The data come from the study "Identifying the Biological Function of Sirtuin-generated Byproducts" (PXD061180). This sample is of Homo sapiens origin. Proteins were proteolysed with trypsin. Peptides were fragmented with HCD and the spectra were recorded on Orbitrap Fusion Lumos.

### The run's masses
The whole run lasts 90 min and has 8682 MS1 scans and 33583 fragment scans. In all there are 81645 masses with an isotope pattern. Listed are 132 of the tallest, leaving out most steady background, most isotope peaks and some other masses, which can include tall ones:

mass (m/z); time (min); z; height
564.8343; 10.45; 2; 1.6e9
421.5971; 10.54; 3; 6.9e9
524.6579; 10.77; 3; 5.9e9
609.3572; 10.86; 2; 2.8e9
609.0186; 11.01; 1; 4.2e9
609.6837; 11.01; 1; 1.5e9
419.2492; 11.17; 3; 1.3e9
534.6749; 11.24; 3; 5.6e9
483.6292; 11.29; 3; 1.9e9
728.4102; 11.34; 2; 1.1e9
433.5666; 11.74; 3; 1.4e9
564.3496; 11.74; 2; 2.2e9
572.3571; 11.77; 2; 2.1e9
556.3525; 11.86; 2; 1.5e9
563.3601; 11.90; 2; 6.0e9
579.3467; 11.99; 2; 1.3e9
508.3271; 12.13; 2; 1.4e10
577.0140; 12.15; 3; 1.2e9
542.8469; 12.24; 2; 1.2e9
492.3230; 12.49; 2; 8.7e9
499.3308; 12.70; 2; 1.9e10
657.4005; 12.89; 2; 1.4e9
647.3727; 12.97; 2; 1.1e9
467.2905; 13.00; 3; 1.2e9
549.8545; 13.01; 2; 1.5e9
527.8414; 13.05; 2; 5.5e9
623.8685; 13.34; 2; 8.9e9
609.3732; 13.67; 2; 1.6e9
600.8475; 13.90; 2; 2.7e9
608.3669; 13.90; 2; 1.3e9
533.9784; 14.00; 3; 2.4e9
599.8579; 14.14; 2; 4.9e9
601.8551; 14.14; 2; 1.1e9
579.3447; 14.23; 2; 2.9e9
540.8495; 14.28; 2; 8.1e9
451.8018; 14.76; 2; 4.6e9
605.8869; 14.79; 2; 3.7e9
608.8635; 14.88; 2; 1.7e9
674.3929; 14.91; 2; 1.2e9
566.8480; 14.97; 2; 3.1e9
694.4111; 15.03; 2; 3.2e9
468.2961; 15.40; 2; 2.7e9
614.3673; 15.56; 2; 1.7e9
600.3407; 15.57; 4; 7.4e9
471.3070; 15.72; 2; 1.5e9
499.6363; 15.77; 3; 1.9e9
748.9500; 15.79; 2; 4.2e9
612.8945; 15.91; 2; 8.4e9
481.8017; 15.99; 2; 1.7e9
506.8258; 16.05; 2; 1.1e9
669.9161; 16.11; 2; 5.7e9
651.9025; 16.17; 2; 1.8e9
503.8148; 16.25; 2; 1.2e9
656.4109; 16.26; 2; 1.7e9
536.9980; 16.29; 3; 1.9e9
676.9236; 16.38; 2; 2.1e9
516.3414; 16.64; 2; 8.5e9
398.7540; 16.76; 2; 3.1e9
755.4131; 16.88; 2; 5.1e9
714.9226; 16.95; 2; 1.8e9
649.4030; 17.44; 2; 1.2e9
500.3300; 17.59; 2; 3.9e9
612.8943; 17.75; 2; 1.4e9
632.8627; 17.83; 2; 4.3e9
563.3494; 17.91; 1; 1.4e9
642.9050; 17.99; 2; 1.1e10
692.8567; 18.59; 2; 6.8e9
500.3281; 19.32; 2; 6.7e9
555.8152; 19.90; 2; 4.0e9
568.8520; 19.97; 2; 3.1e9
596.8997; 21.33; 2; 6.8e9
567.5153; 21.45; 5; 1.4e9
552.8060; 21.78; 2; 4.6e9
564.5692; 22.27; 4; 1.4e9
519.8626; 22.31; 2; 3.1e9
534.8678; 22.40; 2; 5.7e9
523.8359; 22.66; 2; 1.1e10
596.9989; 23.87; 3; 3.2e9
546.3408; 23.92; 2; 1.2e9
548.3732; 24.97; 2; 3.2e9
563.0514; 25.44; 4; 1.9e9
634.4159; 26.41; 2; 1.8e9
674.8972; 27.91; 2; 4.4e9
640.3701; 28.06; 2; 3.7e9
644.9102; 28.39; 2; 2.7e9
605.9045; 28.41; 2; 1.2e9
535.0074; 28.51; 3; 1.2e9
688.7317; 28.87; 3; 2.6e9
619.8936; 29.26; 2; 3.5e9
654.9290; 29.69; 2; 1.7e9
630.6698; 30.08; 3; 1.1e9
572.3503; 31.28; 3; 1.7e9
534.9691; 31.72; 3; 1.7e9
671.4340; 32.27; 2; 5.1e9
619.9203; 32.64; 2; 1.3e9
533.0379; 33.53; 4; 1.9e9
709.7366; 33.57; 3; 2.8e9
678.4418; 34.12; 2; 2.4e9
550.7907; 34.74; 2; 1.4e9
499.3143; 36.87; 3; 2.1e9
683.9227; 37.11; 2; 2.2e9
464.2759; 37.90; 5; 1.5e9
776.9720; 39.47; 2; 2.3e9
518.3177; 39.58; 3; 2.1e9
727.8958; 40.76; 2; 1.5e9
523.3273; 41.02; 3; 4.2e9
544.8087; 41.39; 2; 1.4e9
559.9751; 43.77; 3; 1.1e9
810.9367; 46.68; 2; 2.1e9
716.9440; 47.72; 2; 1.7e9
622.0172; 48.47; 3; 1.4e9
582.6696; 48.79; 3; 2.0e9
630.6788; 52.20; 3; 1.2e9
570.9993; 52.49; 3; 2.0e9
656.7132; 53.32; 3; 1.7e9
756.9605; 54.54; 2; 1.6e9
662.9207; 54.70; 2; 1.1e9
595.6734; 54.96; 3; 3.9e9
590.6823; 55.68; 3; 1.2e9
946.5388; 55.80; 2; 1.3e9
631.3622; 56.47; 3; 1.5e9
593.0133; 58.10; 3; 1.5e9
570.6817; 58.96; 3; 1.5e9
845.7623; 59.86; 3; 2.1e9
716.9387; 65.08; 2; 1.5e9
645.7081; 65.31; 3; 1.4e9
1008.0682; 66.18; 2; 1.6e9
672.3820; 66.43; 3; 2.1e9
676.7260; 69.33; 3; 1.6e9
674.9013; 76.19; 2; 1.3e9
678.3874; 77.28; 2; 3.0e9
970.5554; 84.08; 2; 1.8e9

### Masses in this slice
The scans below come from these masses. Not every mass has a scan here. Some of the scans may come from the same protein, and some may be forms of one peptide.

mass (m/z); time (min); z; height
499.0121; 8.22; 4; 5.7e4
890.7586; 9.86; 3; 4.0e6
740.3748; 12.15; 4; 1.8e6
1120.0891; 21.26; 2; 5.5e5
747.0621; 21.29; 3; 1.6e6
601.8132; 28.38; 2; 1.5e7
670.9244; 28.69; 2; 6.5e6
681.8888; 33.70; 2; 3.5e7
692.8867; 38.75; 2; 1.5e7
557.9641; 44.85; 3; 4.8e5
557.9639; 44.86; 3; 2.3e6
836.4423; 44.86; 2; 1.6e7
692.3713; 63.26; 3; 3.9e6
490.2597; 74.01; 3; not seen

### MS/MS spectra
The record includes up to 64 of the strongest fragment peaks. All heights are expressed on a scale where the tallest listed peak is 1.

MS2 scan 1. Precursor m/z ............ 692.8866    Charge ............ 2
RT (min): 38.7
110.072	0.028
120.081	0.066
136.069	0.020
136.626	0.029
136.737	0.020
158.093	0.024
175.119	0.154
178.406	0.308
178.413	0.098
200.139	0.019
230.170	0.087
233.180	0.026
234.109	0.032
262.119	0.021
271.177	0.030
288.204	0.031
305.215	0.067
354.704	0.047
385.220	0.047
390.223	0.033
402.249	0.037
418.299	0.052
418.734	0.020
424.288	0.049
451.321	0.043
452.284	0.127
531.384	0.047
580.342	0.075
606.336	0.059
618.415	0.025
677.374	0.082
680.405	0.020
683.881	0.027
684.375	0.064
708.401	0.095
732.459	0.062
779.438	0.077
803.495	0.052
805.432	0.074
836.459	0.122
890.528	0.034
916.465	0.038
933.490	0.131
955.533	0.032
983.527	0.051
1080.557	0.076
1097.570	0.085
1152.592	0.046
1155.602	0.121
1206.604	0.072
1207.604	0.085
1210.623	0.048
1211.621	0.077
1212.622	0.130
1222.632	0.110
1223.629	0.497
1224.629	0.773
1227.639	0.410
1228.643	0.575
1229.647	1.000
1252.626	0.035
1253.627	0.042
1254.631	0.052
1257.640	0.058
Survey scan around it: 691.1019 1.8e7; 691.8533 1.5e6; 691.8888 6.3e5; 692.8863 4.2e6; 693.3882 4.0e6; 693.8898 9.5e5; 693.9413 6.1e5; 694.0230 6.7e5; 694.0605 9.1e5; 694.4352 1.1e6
Top candidate: [TMTpro]-FQQAGFNLR (confidence 0.99)
Source protein: Ubiquitin carboxyl-terminal hydrolase 16 (USP16, Q9Y5T5)
Ion assignments: 175.119 = y1; 288.204 = y2; 402.249 = y3; 606.336 = y5; 677.374 = y6; 805.432 = y7; 933.490 = y8; 452.284 = b1; 580.342 = b2; 708.401 = b3; 779.438 = b4; 836.459 = b5; 983.527 = b6; 1097.570 = b7; 158.093 = y1-NH3; 271.177 = y2-NH3; 385.220 = y3-NH3; 916.465 = y8-NH3; 424.288 = a1; 680.405 = a3; 955.533 = a6; 683.881 = prec-H2O^2; 684.375 = prec-NH3^2; 120.081 = Imm-F; 305.215 = tag ion

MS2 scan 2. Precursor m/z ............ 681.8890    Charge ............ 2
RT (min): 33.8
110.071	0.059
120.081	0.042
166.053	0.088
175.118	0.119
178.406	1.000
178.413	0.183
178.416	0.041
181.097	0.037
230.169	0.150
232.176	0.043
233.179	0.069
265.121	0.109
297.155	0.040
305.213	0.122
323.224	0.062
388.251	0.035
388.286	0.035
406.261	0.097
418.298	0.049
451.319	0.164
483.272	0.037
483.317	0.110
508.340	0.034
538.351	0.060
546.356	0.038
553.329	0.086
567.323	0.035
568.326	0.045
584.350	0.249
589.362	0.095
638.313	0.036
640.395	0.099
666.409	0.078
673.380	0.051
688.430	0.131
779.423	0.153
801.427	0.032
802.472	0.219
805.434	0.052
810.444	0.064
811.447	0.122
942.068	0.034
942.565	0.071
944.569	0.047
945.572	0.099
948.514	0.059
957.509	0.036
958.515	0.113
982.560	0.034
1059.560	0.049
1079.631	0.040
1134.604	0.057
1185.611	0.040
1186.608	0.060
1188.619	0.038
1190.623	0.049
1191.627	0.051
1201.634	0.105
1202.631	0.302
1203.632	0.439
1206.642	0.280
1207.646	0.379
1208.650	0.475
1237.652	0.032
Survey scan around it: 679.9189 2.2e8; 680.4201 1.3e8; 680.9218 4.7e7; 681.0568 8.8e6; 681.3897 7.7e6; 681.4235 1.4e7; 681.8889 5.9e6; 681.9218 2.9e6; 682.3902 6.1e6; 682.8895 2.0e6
Top candidate: [TMTpro]-TFPEPAQLR (confidence 0.90)
Source protein: Zinc finger protein 579 (ZNF579, Q8NAF0)
Ion assignments: 175.118 = y1; 584.350 = y5; 810.444 = y7; 957.509 = y8; 406.261 = b1; 553.329 = b2; 779.423 = b4; 567.323 = y5-NH3; 673.380 = prec-NH3^2; 120.081 = Imm-F; 305.213 = tag ion

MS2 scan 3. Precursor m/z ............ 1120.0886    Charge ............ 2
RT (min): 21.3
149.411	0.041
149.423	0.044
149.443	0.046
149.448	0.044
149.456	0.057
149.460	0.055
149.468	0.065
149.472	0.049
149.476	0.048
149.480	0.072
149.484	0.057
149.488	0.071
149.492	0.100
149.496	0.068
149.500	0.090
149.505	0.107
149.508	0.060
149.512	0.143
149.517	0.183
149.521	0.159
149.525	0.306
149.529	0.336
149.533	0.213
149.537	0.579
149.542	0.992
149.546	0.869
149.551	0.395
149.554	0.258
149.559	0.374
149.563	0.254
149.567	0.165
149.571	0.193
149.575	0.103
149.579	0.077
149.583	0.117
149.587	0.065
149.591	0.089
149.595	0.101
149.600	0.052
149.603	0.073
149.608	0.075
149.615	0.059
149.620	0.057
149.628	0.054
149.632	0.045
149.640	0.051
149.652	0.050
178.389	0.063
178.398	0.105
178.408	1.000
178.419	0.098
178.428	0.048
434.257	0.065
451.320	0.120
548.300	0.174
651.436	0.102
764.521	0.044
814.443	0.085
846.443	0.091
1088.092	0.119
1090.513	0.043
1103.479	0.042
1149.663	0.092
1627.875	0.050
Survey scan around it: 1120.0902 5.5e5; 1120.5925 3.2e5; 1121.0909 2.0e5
Top candidate: [TMTpro]-ENPPM[Oxidation]NSPC[Carbamidomethyl]QITVK[TMTpro] (confidence 0.90)
Source protein: Ubiquitin carboxyl-terminal hydrolase 16 (USP16, Q9Y5T5)
Ion assignments: 451.320 = y1; 651.436 = y3; 764.521 = y4; 1149.663 = y7; 846.443 = y12^2; 434.257 = b1; 548.300 = b2; 1090.513 = b7; 1627.875 = y12-CH4SO; 814.443 = y12-CH4SO^2; 1088.092 = prec-CH4SO^2

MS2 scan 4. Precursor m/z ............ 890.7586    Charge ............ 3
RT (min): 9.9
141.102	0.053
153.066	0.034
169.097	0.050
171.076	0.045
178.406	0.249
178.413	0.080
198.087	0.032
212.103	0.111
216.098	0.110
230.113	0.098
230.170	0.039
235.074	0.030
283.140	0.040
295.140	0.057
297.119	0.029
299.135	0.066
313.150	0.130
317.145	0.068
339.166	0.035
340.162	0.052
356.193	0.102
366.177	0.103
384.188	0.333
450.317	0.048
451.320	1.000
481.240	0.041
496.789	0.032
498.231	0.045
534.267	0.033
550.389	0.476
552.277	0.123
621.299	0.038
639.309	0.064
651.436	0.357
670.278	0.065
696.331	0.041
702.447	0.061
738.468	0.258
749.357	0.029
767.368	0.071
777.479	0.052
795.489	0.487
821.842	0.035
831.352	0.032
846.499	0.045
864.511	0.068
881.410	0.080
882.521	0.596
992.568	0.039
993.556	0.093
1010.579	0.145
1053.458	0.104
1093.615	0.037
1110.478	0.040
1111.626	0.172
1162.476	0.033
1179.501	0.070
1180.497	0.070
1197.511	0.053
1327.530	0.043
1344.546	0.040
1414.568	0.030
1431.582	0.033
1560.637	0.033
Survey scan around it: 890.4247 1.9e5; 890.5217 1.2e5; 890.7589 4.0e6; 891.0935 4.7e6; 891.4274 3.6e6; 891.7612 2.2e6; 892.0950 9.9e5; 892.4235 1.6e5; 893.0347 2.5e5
Top candidate: APNTPASGANGDGSM[Oxidation]SQTQSGSTVK[TMTpro] (confidence 0.99)
Source protein: Protease 1 (P15636, Achromobacter lyticus), a common contaminant
Ion assignments: 451.320 = y1; 550.389 = y2; 651.436 = y3; 738.468 = y4; 795.489 = y5; 882.521 = y6; 1010.579 = y7; 1111.626 = y8; 169.097 = b2; 283.140 = b3; 384.188 = b4; 481.240 = b5; 552.277 = b6; 639.309 = b7; 696.331 = b8; 767.368 = b9; 881.410 = b10; 1053.458 = b12; 1110.478 = b13; 1197.511 = b14; 1344.546 = b15; 1431.582 = b16; 777.479 = y5-H2O; 864.511 = y6-H2O; 992.568 = y7-H2O; 993.556 = y7-NH3; 496.789 = y7-H2O^2; 1093.615 = y8-H2O; 366.177 = b4-H2O; 534.267 = b6-H2O; 621.299 = b7-H2O; 749.357 = b9-H2O; 1179.501 = b14-H2O; 1327.530 = b15-NH3; 141.102 = a2; 356.193 = a4; 198.087 = internal NT-H2O; 212.103 = internal PN; 216.098 = internal NT; 230.113 = internal QT; 235.074 = internal SM[Oxidation]; 295.140 = internal PNT-H2O; 299.135 = internal SQT-H2O; 313.150 = internal PNT; 317.145 = internal SQT; 498.231 = internal PASGAN; 1180.497 = b14-H2O+i

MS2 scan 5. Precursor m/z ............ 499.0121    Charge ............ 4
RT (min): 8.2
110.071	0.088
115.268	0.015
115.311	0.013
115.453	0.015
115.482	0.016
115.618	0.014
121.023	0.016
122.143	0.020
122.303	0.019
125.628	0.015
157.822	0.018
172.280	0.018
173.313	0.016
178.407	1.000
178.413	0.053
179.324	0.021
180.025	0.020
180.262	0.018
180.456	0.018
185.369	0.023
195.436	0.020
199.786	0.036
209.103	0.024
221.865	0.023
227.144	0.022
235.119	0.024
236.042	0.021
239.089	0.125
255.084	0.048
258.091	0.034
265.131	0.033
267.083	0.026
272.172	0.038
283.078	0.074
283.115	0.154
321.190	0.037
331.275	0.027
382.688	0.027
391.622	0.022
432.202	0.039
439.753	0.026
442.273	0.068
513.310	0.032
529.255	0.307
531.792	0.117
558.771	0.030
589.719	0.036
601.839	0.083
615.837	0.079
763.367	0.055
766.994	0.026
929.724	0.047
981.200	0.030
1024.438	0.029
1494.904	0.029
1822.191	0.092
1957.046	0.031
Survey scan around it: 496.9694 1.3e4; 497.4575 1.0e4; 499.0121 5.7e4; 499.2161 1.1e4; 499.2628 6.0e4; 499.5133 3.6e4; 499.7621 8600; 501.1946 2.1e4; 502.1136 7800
Top candidate: [TMTpro]-HAQVHAGGPAPHPC[Carbamidomethyl]PR (confidence 0.99)
Source protein: Zinc finger protein 579 (ZNF579, Q8NAF0)
Ion assignments: 272.172 = y2; 432.202 = y3; 529.255 = y4; 265.131 = y4^2; 763.367 = y6; 558.771 = y11^2; 442.273 = b1; 513.310 = b2; 321.190 = b3^2; 531.792 = b8^2; 615.837 = b10^2; 110.071 = Imm-H

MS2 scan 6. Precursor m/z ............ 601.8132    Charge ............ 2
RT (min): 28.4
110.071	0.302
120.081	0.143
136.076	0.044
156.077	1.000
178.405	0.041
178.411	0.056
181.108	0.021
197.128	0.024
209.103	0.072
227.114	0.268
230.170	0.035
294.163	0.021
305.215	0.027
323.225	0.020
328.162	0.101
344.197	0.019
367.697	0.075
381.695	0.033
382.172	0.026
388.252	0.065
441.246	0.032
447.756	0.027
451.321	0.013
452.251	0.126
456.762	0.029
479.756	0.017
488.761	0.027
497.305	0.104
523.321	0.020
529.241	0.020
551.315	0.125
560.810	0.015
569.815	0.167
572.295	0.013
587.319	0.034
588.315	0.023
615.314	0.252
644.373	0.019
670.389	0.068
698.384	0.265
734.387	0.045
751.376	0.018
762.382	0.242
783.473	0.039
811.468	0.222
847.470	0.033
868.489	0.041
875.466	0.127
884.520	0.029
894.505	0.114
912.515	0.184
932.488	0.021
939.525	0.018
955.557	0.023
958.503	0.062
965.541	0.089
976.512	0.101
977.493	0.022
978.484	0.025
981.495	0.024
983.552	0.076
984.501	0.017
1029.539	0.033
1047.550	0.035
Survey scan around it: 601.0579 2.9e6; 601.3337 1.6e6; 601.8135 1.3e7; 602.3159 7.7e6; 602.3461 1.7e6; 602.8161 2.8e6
Top candidate: [TMTpro]-M[Oxidation]YFLTAH (confidence 0.99)
Source protein: Protease 1 (P15636, Achromobacter lyticus), a common contaminant
Ion assignments: 156.077 = y1; 227.114 = y2; 328.162 = y3; 441.246 = y4; 588.315 = y5; 751.376 = y6; 452.251 = b1; 615.314 = b2; 762.382 = b3; 875.466 = b4; 976.512 = b5; 1047.550 = b6; 209.103 = y2-H2O; 551.315 = b2-CH4SO; 698.384 = b3-CH4SO; 811.468 = b4-CH4SO; 912.515 = b5-CH4SO; 958.503 = b5-H2O; 983.552 = b6-CH4SO; 1029.539 = b6-H2O; 587.319 = a2; 734.387 = a3; 847.470 = a4; 569.815 = prec-CH4SO^2; 110.071 = Imm-H; 120.081 = Imm-F; 136.076 = Imm-Y; 305.215 = tag ion

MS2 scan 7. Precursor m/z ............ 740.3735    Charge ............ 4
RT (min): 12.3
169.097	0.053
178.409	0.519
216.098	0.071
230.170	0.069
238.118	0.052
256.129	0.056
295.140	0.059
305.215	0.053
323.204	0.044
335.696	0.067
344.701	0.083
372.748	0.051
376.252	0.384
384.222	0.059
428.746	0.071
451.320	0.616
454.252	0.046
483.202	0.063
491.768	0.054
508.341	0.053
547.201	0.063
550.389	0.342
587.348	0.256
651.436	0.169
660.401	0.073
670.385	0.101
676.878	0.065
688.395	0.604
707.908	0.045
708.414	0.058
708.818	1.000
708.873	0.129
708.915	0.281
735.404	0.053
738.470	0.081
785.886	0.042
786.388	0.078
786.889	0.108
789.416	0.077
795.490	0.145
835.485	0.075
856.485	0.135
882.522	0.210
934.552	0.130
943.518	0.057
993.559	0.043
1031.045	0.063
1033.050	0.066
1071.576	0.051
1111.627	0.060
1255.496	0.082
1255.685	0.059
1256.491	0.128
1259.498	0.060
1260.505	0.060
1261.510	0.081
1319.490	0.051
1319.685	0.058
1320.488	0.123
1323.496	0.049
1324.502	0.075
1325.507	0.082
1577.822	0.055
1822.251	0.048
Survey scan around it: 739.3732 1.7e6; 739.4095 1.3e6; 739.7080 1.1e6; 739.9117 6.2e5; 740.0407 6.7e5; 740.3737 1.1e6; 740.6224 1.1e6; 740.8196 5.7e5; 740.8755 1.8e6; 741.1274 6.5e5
Relative to scan 4, this peptide measures about 288.21 Da heavier. Shared peaks include scan 4's y1, y2, y3, y4, y5, y6 and y8.
Top candidate: [TMTpro]-APNTPASGANGDGSMSQTQSGSTVK[TMTpro] (confidence 0.99)
Source protein: Protease 1 (P15636, Achromobacter lyticus), a common contaminant
Ion assignments: 451.320 = y1; 550.389 = y2; 651.436 = y3; 738.470 = y4; 795.490 = y5; 882.522 = y6; 1111.627 = y8; 376.252 = b1; 587.348 = b3; 688.395 = b4; 856.485 = b6; 943.518 = b7; 1071.576 = b9; 993.559 = y7-NH3; 670.385 = b4-H2O; 660.401 = a4; 216.098 = internal ASG; 238.118 = internal PAS-H2O; 256.129 = internal PAS; 305.215 = tag ion

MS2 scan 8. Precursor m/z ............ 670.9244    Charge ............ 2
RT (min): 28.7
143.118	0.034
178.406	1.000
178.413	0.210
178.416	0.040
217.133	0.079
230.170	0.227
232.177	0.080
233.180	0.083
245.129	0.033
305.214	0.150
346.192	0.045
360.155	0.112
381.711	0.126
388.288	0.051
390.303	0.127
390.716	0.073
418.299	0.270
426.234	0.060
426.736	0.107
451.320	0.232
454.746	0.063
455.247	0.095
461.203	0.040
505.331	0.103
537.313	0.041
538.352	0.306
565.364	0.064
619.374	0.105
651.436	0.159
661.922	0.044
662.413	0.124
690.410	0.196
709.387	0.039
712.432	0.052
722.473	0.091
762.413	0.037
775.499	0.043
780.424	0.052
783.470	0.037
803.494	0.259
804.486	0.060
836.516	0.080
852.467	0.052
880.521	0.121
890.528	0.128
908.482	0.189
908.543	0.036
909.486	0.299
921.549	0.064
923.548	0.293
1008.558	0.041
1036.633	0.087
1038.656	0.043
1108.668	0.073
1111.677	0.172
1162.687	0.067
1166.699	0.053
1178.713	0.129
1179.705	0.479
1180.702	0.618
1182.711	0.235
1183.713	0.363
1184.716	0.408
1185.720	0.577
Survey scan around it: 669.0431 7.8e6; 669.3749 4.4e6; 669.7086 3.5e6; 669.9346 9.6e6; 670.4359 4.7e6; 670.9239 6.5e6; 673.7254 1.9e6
Top candidate: [TMTpro]-LSNALSK[TMTpro] (confidence 0.98)
Source protein: Centrosomal protein of 192 kDa (CEP192, Q8TEP8) (or a close relative)
Ion assignments: 451.320 = y1; 538.352 = y2; 651.436 = y3; 722.473 = y4; 836.516 = y5; 923.548 = y6; 418.299 = b1; 505.331 = b2; 619.374 = b3; 690.410 = b4; 803.494 = b5; 890.528 = b6; 390.303 = a1; 775.499 = a5; 661.922 = prec-H2O^2; 662.413 = prec-NH3^2; 305.214 = tag ion

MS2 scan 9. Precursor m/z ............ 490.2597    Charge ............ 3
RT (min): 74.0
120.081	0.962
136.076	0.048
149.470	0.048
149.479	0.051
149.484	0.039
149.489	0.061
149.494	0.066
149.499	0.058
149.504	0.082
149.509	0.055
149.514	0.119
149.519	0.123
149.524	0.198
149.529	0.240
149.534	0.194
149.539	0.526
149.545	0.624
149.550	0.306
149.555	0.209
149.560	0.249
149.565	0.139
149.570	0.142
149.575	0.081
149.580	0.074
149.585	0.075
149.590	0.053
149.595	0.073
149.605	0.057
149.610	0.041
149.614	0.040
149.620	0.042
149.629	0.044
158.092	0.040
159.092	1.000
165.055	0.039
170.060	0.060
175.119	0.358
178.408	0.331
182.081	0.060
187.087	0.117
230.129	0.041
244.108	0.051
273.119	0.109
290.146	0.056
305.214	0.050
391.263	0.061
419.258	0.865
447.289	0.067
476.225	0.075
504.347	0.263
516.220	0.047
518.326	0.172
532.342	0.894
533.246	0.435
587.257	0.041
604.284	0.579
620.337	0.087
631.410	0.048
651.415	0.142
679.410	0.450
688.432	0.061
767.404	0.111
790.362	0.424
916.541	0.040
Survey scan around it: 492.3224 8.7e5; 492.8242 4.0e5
Top candidate: [TMTpro]-NLFWAGWDR (confidence 0.99)
Source protein: Protease 1 (P15636, Achromobacter lyticus), a common contaminant
Ion assignments: 175.119 = y1; 290.146 = y2; 476.225 = y3; 533.246 = y4; 604.284 = y5; 790.362 = y6; 419.258 = b1; 532.342 = b2; 679.410 = b3; 158.092 = y1-NH3; 273.119 = y2-NH3; 516.220 = y4-NH3; 587.257 = y5-NH3; 391.263 = a1; 504.347 = a2; 651.415 = a3; 244.108 = internal GW; 120.081 = Imm-F; 159.092 = Imm-W; 305.214 = tag ion

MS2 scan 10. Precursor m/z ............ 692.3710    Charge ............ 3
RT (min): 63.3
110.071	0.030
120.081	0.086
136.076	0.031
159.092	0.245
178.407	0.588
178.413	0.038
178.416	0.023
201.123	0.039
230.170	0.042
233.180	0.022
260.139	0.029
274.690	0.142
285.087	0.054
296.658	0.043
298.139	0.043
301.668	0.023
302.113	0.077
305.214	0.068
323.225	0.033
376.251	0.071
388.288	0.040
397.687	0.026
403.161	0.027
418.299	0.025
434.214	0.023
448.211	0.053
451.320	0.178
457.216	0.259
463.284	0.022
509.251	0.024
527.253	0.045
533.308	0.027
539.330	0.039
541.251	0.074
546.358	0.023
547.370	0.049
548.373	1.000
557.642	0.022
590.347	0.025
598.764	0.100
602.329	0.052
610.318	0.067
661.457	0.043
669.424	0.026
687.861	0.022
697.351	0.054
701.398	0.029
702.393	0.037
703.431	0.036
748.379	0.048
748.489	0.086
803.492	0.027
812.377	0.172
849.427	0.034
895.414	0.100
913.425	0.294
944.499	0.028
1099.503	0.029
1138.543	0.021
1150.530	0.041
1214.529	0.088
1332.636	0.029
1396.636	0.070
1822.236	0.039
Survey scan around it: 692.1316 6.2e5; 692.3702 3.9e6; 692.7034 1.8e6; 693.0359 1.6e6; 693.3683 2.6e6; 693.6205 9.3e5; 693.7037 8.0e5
Top candidate: [TMTpro]-ASM[Oxidation]SDTWDLSLPK[TMTpro] (confidence 0.99)
Source protein: Centrosomal protein of 192 kDa (CEP192, Q8TEP8)
Ion assignments: 451.320 = y1; 548.373 = y2; 274.690 = y2^2; 661.457 = y3; 748.489 = y4; 376.251 = b1; 463.284 = b2; 610.318 = b3; 697.351 = b4; 812.377 = b5; 913.425 = b6; 1099.503 = b7; 1214.529 = b8; 748.379 = b5-CH4SO; 849.427 = b6-CH4SO; 895.414 = b6-H2O; 1150.530 = b8-CH4SO; 1396.636 = b10-H2O; 201.123 = internal LS; 302.113 = internal WD; 403.161 = internal DTW; 159.092 = Imm-W; 305.214 = tag ion

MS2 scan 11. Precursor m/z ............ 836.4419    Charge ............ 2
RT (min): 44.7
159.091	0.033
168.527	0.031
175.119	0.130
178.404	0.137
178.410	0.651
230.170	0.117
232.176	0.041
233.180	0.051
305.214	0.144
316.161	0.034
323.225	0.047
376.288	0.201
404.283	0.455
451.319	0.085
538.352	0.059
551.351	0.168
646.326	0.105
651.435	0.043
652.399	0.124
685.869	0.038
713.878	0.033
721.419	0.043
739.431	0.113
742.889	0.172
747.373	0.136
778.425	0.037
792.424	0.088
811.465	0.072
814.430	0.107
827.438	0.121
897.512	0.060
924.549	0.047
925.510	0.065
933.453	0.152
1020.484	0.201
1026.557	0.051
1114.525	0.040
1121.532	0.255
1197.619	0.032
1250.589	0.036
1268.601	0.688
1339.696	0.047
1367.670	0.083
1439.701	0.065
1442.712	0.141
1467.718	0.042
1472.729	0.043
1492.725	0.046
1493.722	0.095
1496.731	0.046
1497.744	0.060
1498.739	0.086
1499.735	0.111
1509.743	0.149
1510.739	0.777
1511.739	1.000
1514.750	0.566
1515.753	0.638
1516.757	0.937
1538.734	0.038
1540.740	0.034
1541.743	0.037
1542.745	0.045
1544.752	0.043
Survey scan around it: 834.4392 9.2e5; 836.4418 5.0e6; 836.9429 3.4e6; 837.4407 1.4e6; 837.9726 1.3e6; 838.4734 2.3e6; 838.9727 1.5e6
Top candidate: [TMTpro]-VFTSWTGGGAAASR (confidence 0.99)
Source protein: Protease 1 (P15636, Achromobacter lyticus), a common contaminant
Ion assignments: 175.119 = y1; 646.326 = y8; 747.373 = y9; 933.453 = y10; 1020.484 = y11; 1121.532 = y12; 1268.601 = y13; 404.283 = b1; 551.351 = b2; 652.399 = b3; 739.431 = b4; 925.510 = b5; 1026.557 = b6; 1197.619 = b9; 1339.696 = b11; 316.161 = y3-NH3; 1250.589 = y13-H2O; 721.419 = b4-H2O; 376.288 = a1; 897.512 = a5; 827.438 = prec-H2O^2; 159.091 = Imm-W; 305.214 = tag ion

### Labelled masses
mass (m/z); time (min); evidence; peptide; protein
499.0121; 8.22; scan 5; [TMTpro]-HAQVHAGGPAPHPC[Carbamidomethyl]PR; ZNF579
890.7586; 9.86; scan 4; APNTPASGANGDGSM[Oxidation]SQTQSGSTVK[TMTpro]; Protease 1 (P15636) of Achromobacter lyticus, a contaminant
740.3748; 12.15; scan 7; [TMTpro]-APNTPASGANGDGSMSQTQSGSTVK[TMTpro]; Protease 1 (P15636) of Achromobacter lyticus, a contaminant
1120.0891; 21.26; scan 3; [TMTpro]-ENPPM[Oxidation]NSPC[Carbamidomethyl]QITVK[TMTpro]; USP16
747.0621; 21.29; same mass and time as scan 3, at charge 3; [TMTpro]-ENPPM[Oxidation]NSPC[Carbamidomethyl]QITVK[TMTpro]; USP16
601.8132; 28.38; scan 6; [TMTpro]-M[Oxidation]YFLTAH; Protease 1 (P15636) of Achromobacter lyticus, a contaminant
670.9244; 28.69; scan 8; [TMTpro]-LSNALSK[TMTpro]; CEP192 (or a close relative)
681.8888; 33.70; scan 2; [TMTpro]-TFPEPAQLR; ZNF579
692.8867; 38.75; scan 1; [TMTpro]-FQQAGFNLR; USP16
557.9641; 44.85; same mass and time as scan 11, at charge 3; [TMTpro]-VFTSWTGGGAAASR; Protease 1 (P15636) of Achromobacter lyticus, a contaminant
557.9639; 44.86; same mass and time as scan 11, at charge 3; [TMTpro]-VFTSWTGGGAAASR; Protease 1 (P15636) of Achromobacter lyticus, a contaminant
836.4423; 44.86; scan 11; [TMTpro]-VFTSWTGGGAAASR; Protease 1 (P15636) of Achromobacter lyticus, a contaminant
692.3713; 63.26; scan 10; [TMTpro]-ASM[Oxidation]SDTWDLSLPK[TMTpro]; CEP192
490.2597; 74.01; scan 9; [TMTpro]-NLFWAGWDR; Protease 1 (P15636) of Achromobacter lyticus, a contaminant

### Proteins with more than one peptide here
- Scans 1 and 3: 2 peptides of Ubiquitin carboxyl-terminal hydrolase 16 (USP16, Q9Y5T5). These scans cover residues 183-196 and 700-708 of its 823 residues.
- Scans 2 and 5: 2 peptides of Zinc finger protein 579 (ZNF579, Q8NAF0). These scans cover residues 108-116 and 430-445 of its 562 residues.
- Scans 4, 6, 7, 9 and 11: 4 peptides of Protease 1 (P15636, Achromobacter lyticus), a common contaminant. These scans cover residues 255-261, 287-311, 333-341 and 435-448 of its 653 residues.
- Scans 8 and 10: 2 peptides of Centrosomal protein of 192 kDa (CEP192, Q8TEP8). These scans cover residues 111-117 and 803-815 of its 2537 residues. 1 of the peptides could also come from a close relative.